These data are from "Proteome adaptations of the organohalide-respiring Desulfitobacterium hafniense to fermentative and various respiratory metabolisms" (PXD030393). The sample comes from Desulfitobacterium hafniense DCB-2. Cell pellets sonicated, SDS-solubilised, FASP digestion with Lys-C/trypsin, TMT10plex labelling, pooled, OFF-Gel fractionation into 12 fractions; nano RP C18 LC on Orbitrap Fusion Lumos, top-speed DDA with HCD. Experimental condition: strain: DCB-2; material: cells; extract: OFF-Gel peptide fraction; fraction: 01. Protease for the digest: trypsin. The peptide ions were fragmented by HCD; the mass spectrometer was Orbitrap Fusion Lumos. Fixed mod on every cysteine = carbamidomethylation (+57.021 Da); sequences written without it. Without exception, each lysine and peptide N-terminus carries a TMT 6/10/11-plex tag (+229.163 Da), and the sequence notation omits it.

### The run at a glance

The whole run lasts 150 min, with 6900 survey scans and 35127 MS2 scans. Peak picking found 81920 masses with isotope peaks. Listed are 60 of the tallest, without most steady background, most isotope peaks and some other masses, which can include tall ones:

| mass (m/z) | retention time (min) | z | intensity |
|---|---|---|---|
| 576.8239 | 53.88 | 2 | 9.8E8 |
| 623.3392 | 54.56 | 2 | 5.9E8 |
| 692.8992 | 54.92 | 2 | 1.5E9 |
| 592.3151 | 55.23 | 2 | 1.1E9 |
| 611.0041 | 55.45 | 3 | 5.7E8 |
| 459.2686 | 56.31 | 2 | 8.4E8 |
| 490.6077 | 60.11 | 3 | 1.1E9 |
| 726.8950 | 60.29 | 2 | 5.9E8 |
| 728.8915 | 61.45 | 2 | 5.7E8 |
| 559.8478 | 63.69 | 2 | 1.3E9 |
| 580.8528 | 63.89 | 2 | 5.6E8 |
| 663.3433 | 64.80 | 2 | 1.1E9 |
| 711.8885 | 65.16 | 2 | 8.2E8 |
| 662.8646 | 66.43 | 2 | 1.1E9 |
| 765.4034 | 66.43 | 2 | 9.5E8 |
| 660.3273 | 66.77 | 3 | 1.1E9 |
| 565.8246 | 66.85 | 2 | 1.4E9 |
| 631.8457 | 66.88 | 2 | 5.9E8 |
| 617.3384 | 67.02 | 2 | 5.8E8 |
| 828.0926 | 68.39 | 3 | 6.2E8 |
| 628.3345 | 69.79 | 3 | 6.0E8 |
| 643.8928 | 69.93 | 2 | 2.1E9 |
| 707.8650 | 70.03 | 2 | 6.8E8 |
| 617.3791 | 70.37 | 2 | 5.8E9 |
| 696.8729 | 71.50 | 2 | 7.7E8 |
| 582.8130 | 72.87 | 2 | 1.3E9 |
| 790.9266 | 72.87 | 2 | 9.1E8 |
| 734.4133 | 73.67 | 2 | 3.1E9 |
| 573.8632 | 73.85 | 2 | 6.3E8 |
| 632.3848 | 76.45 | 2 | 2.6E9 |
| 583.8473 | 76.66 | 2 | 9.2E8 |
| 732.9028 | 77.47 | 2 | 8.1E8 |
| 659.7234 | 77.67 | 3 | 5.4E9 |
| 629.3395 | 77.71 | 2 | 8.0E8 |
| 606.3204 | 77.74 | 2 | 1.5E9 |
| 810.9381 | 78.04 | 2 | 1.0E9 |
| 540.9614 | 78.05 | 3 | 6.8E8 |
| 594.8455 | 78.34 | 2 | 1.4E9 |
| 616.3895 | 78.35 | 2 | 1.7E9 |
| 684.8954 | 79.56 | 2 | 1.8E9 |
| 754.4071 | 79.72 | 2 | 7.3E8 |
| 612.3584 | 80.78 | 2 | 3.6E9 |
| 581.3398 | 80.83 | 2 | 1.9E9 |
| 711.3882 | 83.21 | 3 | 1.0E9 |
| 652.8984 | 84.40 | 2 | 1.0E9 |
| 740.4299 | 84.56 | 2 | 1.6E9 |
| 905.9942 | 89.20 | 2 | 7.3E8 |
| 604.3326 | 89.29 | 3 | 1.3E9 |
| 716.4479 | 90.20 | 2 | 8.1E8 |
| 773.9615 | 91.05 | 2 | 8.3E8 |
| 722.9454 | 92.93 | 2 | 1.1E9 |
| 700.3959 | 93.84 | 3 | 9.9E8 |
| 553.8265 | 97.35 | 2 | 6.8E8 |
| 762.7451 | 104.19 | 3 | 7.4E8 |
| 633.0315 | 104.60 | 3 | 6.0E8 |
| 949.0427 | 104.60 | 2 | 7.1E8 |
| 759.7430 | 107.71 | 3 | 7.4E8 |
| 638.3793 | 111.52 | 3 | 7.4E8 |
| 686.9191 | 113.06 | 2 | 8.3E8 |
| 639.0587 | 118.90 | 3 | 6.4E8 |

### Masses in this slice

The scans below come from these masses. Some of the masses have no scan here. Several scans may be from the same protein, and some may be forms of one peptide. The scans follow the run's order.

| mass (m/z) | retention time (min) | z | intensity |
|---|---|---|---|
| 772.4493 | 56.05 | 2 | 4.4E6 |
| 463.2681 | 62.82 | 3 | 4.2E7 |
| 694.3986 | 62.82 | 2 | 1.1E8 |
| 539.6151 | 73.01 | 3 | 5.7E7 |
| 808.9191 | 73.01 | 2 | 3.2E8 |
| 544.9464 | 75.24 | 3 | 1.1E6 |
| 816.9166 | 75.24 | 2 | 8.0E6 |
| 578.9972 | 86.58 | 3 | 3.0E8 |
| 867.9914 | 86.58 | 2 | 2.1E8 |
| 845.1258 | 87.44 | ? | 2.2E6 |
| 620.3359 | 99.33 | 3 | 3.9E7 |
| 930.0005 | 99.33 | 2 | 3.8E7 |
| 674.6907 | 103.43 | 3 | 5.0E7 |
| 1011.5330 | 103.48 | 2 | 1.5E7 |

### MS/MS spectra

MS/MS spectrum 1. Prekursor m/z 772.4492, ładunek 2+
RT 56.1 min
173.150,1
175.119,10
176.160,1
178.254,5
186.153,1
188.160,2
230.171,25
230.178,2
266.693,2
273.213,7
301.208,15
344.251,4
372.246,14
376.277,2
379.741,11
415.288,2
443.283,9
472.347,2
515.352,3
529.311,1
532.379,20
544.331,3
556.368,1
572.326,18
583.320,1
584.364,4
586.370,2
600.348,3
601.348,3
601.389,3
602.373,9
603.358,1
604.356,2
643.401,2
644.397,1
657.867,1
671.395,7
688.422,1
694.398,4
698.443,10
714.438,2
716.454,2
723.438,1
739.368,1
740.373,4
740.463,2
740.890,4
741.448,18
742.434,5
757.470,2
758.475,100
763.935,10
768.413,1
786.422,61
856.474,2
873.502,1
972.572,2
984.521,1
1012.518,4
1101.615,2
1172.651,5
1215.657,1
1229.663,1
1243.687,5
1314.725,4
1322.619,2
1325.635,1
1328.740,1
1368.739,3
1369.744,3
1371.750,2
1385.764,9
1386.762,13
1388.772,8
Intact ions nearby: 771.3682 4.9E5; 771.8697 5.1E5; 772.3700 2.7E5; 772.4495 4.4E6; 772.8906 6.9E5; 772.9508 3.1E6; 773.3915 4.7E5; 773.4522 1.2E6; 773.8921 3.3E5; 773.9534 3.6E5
Peak assignments: y1 175.119, y2 532.379, y4 758.475, y5 873.502, y6 972.572, y7 1101.615, y8 1172.651, y9 1243.687, b1 301.208, b2 372.246, b3 443.283, b4 572.326, b5 671.395, b6 786.422, b8 1012.518, y2-NH3 515.352, y3-NH3 644.397, y4-H2O 740.463, y4-NH3 741.448, y5-NH3 856.474, b6-H2O 768.413, a1 273.213, a2 344.251, a3 415.288, a4 544.331, a5 643.401, a8 984.521, precursor-NH3++ 763.935, internal-PEK 584.364, cleaved tag 230.171
Match: AAAEVDPEKR
Reliability: 0.99
From: Extracellular solute-binding protein family 5 (Dhaf_3016, B8FZX8)

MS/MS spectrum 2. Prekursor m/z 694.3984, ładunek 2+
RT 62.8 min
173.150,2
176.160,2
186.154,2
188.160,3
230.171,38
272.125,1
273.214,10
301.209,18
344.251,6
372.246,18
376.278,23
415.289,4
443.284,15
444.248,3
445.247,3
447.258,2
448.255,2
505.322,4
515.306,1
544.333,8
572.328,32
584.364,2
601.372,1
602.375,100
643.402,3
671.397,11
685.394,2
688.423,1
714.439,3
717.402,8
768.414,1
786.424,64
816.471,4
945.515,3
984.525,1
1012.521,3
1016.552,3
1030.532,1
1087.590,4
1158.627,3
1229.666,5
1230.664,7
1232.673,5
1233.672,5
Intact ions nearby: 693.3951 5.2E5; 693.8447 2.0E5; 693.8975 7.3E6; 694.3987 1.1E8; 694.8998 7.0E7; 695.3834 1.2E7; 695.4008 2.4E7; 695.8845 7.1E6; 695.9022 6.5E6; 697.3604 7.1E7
Against scan 1, this peptide measures about 156.10 Da lighter. Recurring here: that scan's b1, b2, b3, b4, b5, b6 and b8. Moved by the same mass: that scan's y2 to 376.278 (y1 here), y4 to 602.375 (y3 here), y5 to 717.402 (y4 here), y6 to 816.471 (y5 here), y7 to 945.515 (y6 here).
Peak assignments: y1 376.278, y2 505.322, y3 602.375, y4 717.402, y5 816.471, y6 945.515, y7 1016.552, y8 1087.590, b1 301.209, b2 372.246, b3 443.284, b4 572.328, b5 671.397, b6 786.424, b8 1012.521, y3-H2O 584.364, b6-H2O 768.414, a1 273.214, a2 344.251, a3 415.289, a4 544.333, a5 643.402, a8 984.525, precursor-H2O++ 685.394, internal-AAE 272.125, cleaved tag 230.171
Match: AAAEVDPEK
Reliability: 0.99
From: Extracellular solute-binding protein family 5 (Dhaf_3016, B8FZX8)

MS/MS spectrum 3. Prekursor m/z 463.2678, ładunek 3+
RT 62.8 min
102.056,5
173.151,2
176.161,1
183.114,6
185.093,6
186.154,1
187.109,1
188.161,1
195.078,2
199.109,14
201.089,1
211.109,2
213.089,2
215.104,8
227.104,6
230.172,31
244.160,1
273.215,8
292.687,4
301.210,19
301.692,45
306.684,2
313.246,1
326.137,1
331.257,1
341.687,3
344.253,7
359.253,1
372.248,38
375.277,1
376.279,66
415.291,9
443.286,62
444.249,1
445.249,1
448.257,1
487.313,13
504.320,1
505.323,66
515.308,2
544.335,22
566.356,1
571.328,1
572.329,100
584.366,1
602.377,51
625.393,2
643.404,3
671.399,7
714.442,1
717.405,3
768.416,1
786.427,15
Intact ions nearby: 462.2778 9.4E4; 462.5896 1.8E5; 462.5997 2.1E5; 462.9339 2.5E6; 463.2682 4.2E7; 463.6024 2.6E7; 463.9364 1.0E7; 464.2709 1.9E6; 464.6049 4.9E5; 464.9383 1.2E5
Same neutral mass as scan 2, at another charge and at about the same time. The peaks in common include that scan's b3, b4, b5, b6, y1, y2, y3 and y4.
Peak assignments: y1 376.279, y2 505.323, y3 602.377, y3++ 301.692, y4 717.405, b1 301.210, b2 372.248, b3 443.286, b4 572.329, b5 671.399, b6 786.427, y1-NH3 359.253, y2-H2O 487.313, y2-H2O++ 244.160, y3-H2O 584.366, y3-H2O++ 292.687, b6-H2O 768.416, a1 273.215, a2 344.253, a3 415.291, a4 544.335, a5 643.404, internal-DP-CO 185.093, internal-VD-CO 187.109, internal-PE-CO 199.109, internal-AE 201.089, internal-DP 213.089, internal-VD 215.104, internal-PE 227.104, E immonium 102.056, cleaved tag 230.172
Match: AAAEVDPEK
Reliability: 0.99
From: Extracellular solute-binding protein family 5 (Dhaf_3016, B8FZX8)

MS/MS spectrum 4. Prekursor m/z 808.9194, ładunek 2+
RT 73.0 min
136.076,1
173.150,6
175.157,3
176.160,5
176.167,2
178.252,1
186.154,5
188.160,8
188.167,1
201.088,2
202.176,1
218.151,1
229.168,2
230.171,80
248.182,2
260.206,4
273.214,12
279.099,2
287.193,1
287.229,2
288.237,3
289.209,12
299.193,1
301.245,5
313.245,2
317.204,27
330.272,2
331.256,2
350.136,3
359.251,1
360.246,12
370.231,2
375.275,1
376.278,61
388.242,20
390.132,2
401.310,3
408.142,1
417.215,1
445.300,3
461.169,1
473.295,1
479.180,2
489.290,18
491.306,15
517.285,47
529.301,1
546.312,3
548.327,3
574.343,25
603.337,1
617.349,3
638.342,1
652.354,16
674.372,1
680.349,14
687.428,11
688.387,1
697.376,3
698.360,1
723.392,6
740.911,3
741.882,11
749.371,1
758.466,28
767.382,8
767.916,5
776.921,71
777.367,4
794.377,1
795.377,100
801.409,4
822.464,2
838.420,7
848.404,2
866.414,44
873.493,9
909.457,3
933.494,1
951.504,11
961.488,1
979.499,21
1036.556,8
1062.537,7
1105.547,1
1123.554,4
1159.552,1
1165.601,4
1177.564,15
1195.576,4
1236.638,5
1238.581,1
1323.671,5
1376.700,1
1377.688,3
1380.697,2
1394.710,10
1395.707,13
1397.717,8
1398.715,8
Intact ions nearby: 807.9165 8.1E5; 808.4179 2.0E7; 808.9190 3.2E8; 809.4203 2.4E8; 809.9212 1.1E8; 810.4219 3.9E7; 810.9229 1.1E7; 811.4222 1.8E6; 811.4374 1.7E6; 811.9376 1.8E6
Peak assignments: y1 376.278, y2 491.306, y3 638.342, y5 822.464, b1 317.204, b2 388.242, b3 517.285, b4 680.349, b5 795.377, b6 866.414, b7 979.499, y1-NH3 359.251, y2-H2O 473.295, y3-CH4SO 574.343, y4-CH4SO 687.428, y5-CH4SO 758.466, y6-CH4SO 873.493, y7-CH4SO 1036.556, y8-CH4SO 1165.601, y9-CH4SO 1236.638, b2-H2O 370.231, b5-H2O 777.367, b6-H2O 848.404, b7-H2O 961.488, b8-CH4SO 1062.537, b9-CH4SO 1177.564, a1 289.209, a2 360.246, a3 489.290, a4 652.354, a5 767.382, a6 838.420, a7 951.504, precursor-CH4SO++ 776.921, internal-AE 201.088, internal-YD 279.099, internal-YDA 350.136, internal-EYD-H2O 390.132, internal-EYD 408.142, internal-AEYD 479.180, Y immonium 136.076, cleaved tag 230.171
Match: SAEYDALM(ox)DK
Reliability: 0.99
From: Extracellular solute-binding protein family 5 (Dhaf_3016, B8FZX8)

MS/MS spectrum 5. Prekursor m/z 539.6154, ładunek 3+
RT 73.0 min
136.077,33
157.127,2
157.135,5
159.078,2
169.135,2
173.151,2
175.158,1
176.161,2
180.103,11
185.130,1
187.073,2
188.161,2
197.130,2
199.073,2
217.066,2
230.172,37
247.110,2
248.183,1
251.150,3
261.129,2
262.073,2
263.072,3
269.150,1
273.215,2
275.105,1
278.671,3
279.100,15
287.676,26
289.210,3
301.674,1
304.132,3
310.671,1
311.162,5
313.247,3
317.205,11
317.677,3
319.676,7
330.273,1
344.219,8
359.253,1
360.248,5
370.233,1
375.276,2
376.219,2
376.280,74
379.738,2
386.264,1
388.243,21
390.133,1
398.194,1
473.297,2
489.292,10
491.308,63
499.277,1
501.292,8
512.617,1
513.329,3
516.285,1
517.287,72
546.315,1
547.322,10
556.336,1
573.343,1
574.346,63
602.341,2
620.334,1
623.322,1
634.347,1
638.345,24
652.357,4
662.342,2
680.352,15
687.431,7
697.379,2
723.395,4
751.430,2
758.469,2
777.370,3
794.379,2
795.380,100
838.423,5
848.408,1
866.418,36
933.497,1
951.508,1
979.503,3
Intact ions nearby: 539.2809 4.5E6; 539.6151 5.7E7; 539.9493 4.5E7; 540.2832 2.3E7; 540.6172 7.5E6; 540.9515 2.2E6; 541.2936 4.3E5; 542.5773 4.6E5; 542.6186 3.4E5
The same neutral mass as scan 4, in a different charge state and at about the same time. Recurring here: scan 4's b3, b4, b5, b6, b7, y1, y2 and y3.
Peak assignments: y1 376.280, y2 491.308, y3 638.345, y3++ 319.676, y4 751.430, y4++ 376.219, b1 317.205, b2 388.243, b3 517.287, b4 680.352, b5 795.380, b6 866.418, b7 979.503, y1-NH3 359.253, y2-H2O 473.297, y3-CH4SO 574.346, y3-H2O 620.334, y3-CH4SO++ 287.676, y3-H2O++ 310.671, y3-NH3++ 311.162, y4-CH4SO 687.431, y4-CH4SO++ 344.219, y5-CH4SO 758.469, b2-H2O 370.233, b3-H2O 499.277, b4-H2O 662.342, b5-H2O 777.370, b6-H2O 848.408, a1 289.210, a2 360.248, a3 489.292, a4 652.357, a6 838.423, a7 951.508, internal-AL-CO 157.135, internal-DA-CO 159.078, internal-AL 185.130, internal-DA 187.073, internal-LM(ox) 261.129, internal-M(ox)D 263.072, internal-YD 279.100, Y immonium 136.077, cleaved tag 230.172
Match: SAEYDALM(ox)DK
Reliability: 0.99
From: Extracellular solute-binding protein family 5 (Dhaf_3016, B8FZX8)

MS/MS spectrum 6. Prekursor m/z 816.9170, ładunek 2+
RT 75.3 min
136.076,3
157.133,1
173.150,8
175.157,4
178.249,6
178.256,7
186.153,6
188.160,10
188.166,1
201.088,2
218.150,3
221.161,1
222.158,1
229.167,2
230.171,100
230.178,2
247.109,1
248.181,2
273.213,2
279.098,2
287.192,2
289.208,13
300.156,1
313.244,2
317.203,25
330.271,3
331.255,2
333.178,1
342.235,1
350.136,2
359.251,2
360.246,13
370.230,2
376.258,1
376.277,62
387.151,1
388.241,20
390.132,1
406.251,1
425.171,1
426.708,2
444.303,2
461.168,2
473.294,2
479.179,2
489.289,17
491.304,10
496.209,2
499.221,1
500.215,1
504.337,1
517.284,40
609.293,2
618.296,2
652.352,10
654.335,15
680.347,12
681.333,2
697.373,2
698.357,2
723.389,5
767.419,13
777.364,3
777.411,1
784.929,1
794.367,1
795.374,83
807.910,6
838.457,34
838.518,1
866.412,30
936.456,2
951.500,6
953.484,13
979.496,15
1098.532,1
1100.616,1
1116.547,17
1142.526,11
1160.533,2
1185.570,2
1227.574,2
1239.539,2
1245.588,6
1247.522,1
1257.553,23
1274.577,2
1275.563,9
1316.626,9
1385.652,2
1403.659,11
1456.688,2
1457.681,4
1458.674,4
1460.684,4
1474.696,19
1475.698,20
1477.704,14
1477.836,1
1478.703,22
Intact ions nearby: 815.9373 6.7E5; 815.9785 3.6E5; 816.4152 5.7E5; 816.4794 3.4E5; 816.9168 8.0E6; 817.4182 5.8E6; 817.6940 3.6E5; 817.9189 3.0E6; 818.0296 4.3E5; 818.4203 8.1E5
Relative to scan 5, the neutral mass is about 16.00 Da heavier. Recurring here: scan 5's b2, b3, b4, b5, b6, b7, y1 and y2. Shifted by that mass: that scan's y3 to 654.335, y4 to 767.419.
Peak assignments: y1 376.277, y2 491.304, y3 654.335, y4 767.419, y5 838.457, y6 953.484, y7 1116.547, y8 1245.588, y9 1316.626, b1 317.203, b2 388.241, b3 517.284, b4 680.347, b5 795.374, b6 866.412, b7 979.496, b8 1142.526, b9 1257.553, y1-NH3 359.251, y2-H2O 473.294, y6-NH3 936.456, y7-H2O 1098.532, y8-H2O 1227.574, b2-H2O 370.230, b5-H2O 777.364, b9-H2O 1239.539, a1 289.208, a2 360.246, a3 489.289, a4 652.352, a7 951.500, precursor-H2O++ 807.910, internal-AE 201.088, internal-YD 279.098, internal-DAL 300.156, internal-YDA 350.136, internal-AEYD 479.179, Y immonium 136.076, cleaved tag 230.171
Match: SAEYDALM(diox)DK
Reliability: 0.90
From: Extracellular solute-binding protein family 5 (Dhaf_3016, B8FZX8)

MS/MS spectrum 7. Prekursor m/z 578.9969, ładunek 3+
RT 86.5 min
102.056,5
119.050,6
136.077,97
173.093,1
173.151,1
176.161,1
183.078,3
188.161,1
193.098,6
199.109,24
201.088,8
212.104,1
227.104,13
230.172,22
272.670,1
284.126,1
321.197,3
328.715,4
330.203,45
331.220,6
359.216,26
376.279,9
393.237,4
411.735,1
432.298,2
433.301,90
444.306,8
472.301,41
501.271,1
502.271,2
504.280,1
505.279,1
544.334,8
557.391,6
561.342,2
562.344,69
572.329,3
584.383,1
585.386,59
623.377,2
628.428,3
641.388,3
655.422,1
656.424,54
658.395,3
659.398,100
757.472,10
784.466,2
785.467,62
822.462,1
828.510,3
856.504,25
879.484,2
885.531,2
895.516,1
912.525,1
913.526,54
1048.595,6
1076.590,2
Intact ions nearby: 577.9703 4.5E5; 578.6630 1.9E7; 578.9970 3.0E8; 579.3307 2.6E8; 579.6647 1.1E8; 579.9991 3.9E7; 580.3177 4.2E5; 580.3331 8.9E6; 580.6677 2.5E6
Peak assignments: y1 376.279, y2 433.301, y3 562.344, y4 659.398, y4++ 330.203, y5 822.462, y5++ 411.735, y6 879.484, b1 359.216, b2 472.301, b3 585.386, b4 656.424, b5 785.467, b6 856.504, b7 913.526, b8 1076.590, y3-H2O 544.334, y3-H2O++ 272.670, y4-H2O 641.388, y4-H2O++ 321.197, b7-H2O 895.516, a1 331.220, a2 444.306, a3 557.391, a4 628.428, a5 757.472, a6 828.510, a7 885.531, a8 1048.595, internal-AE-CO 173.093, internal-AE-H2O 183.078, internal-PE-CO 199.109, internal-AE 201.088, internal-PE 227.104, internal-PEG 284.126, E immonium 102.056, Y immonium 136.077, cleaved tag 230.172
Match: ELLAEAGYPEGK
Reliability: 0.99
From: Extracellular solute-binding protein family 5 (Dhaf_3016, B8FZX8)

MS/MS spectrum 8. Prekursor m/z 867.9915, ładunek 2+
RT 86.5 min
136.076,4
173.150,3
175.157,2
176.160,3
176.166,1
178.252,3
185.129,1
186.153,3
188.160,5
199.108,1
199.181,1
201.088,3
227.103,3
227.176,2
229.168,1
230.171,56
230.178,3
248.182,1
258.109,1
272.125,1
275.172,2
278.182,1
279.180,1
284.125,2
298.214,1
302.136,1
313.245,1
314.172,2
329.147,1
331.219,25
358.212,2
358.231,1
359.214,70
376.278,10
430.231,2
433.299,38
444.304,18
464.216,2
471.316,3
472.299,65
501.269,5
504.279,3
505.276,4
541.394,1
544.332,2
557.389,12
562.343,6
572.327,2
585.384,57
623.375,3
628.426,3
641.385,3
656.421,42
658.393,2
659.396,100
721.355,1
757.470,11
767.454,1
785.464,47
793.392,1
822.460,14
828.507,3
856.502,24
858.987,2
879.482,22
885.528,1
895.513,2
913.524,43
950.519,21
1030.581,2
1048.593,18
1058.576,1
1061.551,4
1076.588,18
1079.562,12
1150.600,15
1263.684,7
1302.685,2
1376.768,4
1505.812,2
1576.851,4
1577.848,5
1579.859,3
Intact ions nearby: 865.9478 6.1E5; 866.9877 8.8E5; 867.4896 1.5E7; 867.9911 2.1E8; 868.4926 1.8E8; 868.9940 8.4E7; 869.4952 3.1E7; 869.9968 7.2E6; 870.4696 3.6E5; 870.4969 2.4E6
Same neutral mass as scan 7, in a different charge state and at about the same time. The peaks in common include scan 7's b7, b8, y1, y2, y3, y4, y5 and y6.
Peak assignments: y1 376.278, y2 433.299, y3 562.343, y4 659.396, y5 822.460, y6 879.482, y7 950.519, y8 1079.562, y9 1150.600, y10 1263.684, y11 1376.768, b1 359.214, b2 472.299, b3 585.384, b4 656.421, b5 785.464, b6 856.502, b7 913.524, b8 1076.588, b10 1302.685, y3-H2O 544.332, y4-H2O 641.385, y8-H2O 1061.551, b5-H2O 767.454, b7-H2O 895.513, b8-H2O 1058.576, a1 331.219, a2 444.304, a3 557.389, a4 628.426, a5 757.470, a6 828.507, a7 885.528, a8 1048.593, precursor-H2O++ 858.987, internal-LA 185.129, internal-PE-CO 199.108, internal-LL-CO 199.181, internal-AE 201.088, internal-PE 227.103, internal-LL 227.176, internal-EAG 258.109, internal-AEA 272.125, internal-PEG 284.125, internal-LLA 298.214, internal-LAE 314.172, internal-AEAG 329.147, Y immonium 136.076, cleaved tag 230.171
Match: ELLAEAGYPEGK
Reliability: 0.99
From: Extracellular solute-binding protein family 5 (Dhaf_3016, B8FZX8)

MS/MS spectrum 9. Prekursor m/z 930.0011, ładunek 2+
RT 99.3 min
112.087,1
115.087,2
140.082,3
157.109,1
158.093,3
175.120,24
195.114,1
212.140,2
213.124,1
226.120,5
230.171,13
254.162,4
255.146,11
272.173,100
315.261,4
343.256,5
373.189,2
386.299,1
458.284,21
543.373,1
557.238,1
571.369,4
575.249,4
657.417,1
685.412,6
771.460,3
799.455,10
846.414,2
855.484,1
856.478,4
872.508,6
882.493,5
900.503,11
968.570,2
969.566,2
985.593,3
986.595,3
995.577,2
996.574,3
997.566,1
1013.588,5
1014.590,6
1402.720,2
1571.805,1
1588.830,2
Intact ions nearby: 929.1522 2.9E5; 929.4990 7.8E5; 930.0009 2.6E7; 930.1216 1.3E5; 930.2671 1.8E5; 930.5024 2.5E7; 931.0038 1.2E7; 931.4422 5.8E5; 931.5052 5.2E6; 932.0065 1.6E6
Peak assignments: y1 175.120, y2 272.173, y7 846.414, b1 343.256, b2 458.284, b3 571.369, b4 685.412, b5 799.455, b6 900.503, b7 1013.588, y1-H2O 157.109, y1-NH3 158.093, y2-H2O 254.162, y2-NH3 255.146, b6-H2O 882.493, b7-H2O 995.577, a1 315.261, a3 543.373, a4 657.417, a5 771.460, a6 872.508, a7 985.593, internal-PQ 226.120, internal-PQF 373.189, internal-PQFSD 575.249, R-NH3 immonium 112.087, cleaved tag 230.171, a7 M+1 986.595, b7 M+1 1014.590
Match: LDLNNTLPQFSDPR
Reliability: 0.99
From: Extracellular solute-binding protein family 5 (Dhaf_3016, B8FZX8)

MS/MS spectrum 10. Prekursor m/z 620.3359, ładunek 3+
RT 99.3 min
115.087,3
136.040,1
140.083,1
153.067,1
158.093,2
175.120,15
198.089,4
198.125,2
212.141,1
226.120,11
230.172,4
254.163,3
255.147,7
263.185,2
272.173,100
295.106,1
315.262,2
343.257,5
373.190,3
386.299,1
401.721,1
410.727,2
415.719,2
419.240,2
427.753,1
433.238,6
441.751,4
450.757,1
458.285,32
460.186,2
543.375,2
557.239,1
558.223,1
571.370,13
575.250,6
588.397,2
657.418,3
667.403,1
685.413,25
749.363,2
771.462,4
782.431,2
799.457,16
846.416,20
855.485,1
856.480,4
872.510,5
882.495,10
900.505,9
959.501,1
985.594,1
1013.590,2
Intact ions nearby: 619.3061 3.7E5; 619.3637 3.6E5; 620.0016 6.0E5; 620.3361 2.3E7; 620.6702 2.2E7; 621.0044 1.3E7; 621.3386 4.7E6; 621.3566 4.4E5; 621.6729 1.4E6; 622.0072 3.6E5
The same neutral mass as scan 9, in a different charge state and at about the same time. Shared peaks include that scan's b3, b4, b5, b6, b7, y1, y2 and y7.
Peak assignments: y1 175.120, y2 272.173, y6 749.363, y7 846.416, y8 959.501, b1 343.257, b2 458.285, b3 571.370, b4 685.413, b5 799.457, b6 900.505, b7 1013.590, y1-NH3 158.093, y2-H2O 254.163, y2-NH3 255.147, b4-H2O 667.403, b5-NH3 782.431, b6-H2O 882.495, a1 315.262, a3 543.375, a4 657.418, a5 771.462, a6 872.510, a7 985.594, internal-PQ-CO 198.125, internal-PQ 226.120, internal-PQF 373.190, internal-PQFSD 575.250, cleaved tag 230.172
Match: LDLNNTLPQFSDPR
Reliability: 0.99
From: Extracellular solute-binding protein family 5 (Dhaf_3016, B8FZX8)

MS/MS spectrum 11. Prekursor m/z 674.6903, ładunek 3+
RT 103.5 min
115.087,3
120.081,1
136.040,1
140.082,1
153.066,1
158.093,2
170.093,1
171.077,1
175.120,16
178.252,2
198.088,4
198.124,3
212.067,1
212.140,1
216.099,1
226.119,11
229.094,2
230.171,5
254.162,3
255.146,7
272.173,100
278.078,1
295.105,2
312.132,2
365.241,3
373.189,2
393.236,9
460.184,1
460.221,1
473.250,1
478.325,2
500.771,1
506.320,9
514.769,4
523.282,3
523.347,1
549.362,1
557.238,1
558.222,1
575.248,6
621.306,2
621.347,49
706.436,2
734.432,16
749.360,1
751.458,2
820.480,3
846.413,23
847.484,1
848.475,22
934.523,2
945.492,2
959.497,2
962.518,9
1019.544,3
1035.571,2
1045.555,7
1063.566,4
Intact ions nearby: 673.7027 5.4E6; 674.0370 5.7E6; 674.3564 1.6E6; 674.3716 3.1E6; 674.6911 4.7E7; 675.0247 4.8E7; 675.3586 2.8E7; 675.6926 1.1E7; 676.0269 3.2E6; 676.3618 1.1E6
Compared with scan 9, the neutral mass is about 163.06 Da heavier. Shared peaks include scan 9's y1, y2 and y7. Moved by the same mass: that scan's b1 to 506.320 (b2 here), b2 to 621.347 (b3 here), b3 to 734.432 (b4 here), b4 to 848.475 (b5 here), b5 to 962.518 (b6 here).
Peak assignments: y1 175.120, y2 272.173, y5 621.306, y6 749.360, y7 846.413, y8 959.497, b1 393.236, b2 506.320, b3 621.347, b4 734.432, b5 848.475, b6 962.518, b7 1063.566, y1-NH3 158.093, y2-H2O 254.162, y2-NH3 255.146, b6-NH3 945.492, b7-H2O 1045.555, a1 365.241, a2 478.325, a4 706.436, a5 820.480, a6 934.523, a7 1035.571, internal-NT-H2O 198.088, internal-PQ-CO 198.124, internal-NT 216.099, internal-PQ 226.119, internal-NN 229.094, internal-PQF 373.189, internal-PQFS 460.221, internal-PQFSD 575.248, F immonium 120.081, cleaved tag 230.171
Match: YLDLNNTLPQFSDPR
Reliability: 0.99
From: Extracellular solute-binding protein family 5 (Dhaf_3016, B8FZX8)

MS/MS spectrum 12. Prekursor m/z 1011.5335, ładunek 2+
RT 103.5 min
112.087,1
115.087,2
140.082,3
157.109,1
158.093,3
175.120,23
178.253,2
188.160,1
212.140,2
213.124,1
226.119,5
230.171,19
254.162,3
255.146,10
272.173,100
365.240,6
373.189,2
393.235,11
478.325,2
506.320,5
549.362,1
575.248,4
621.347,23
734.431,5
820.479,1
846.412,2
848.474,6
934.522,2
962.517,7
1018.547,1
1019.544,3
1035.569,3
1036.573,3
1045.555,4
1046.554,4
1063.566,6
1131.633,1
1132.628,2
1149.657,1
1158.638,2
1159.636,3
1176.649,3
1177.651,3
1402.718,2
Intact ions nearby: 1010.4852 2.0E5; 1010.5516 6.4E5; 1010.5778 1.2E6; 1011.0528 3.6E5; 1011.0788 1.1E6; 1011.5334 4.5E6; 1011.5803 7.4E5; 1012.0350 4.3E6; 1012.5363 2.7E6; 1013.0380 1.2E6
Same neutral mass as scan 11, in a different charge state and at about the same time. Shared peaks include that scan's b3, b4, b5, b6, b7, y1, y2 and y7.
Peak assignments: y1 175.120, y2 272.173, y7 846.412, b1 393.235, b2 506.320, b3 621.347, b4 734.431, b5 848.474, b6 962.517, b7 1063.566, b8 1176.649, y1-H2O 157.109, y1-NH3 158.093, y2-H2O 254.162, y2-NH3 255.146, b7-H2O 1045.555, b8-H2O 1158.638, a1 365.240, a2 478.325, a5 820.479, a6 934.522, a7 1035.569, internal-PQ 226.119, internal-PQF 373.189, internal-PQFSD 575.248, R-NH3 immonium 112.087, cleaved tag 230.171, a7 M+1 1036.573, b7-H2O M+1 1046.554, b8 M+1 1177.651
Match: YLDLNNTLPQFSDPR
Reliability: 0.99
From: Extracellular solute-binding protein family 5 (Dhaf_3016, B8FZX8)

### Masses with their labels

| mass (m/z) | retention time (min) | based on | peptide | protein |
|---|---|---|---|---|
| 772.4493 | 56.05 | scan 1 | AAAEVDPEKR | Extracellular solute-binding protein family 5 (B8FZX8) |
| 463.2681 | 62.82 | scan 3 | AAAEVDPEK | Extracellular solute-binding protein family 5 (B8FZX8) |
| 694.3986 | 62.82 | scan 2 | AAAEVDPEK | Extracellular solute-binding protein family 5 (B8FZX8) |
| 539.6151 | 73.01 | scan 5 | SAEYDALM(ox)DK | Extracellular solute-binding protein family 5 (B8FZX8) |
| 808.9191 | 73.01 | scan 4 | SAEYDALM(ox)DK | Extracellular solute-binding protein family 5 (B8FZX8) |
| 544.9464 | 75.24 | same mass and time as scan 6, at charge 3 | SAEYDALM(diox)DK | Extracellular solute-binding protein family 5 (B8FZX8) |
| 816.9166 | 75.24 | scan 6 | SAEYDALM(diox)DK | Extracellular solute-binding protein family 5 (B8FZX8) |
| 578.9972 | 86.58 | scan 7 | ELLAEAGYPEGK | Extracellular solute-binding protein family 5 (B8FZX8) |
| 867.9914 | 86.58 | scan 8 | ELLAEAGYPEGK | Extracellular solute-binding protein family 5 (B8FZX8) |
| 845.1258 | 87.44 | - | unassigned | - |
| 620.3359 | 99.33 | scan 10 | LDLNNTLPQFSDPR | Extracellular solute-binding protein family 5 (B8FZX8) |
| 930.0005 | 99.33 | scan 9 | LDLNNTLPQFSDPR | Extracellular solute-binding protein family 5 (B8FZX8) |
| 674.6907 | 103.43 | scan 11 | YLDLNNTLPQFSDPR | Extracellular solute-binding protein family 5 (B8FZX8) |
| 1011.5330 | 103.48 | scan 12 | YLDLNNTLPQFSDPR | Extracellular solute-binding protein family 5 (B8FZX8) |

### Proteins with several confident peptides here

- Scans 1, 2, 3, 4, 5, 6, 7, 8, 9, 10, 11 and 12: 6 peptides of Extracellular solute-binding protein family 5 (Dhaf_3016, B8FZX8). These scans cover residues 295-309, 376-387 and 473-492 of its 545 residues.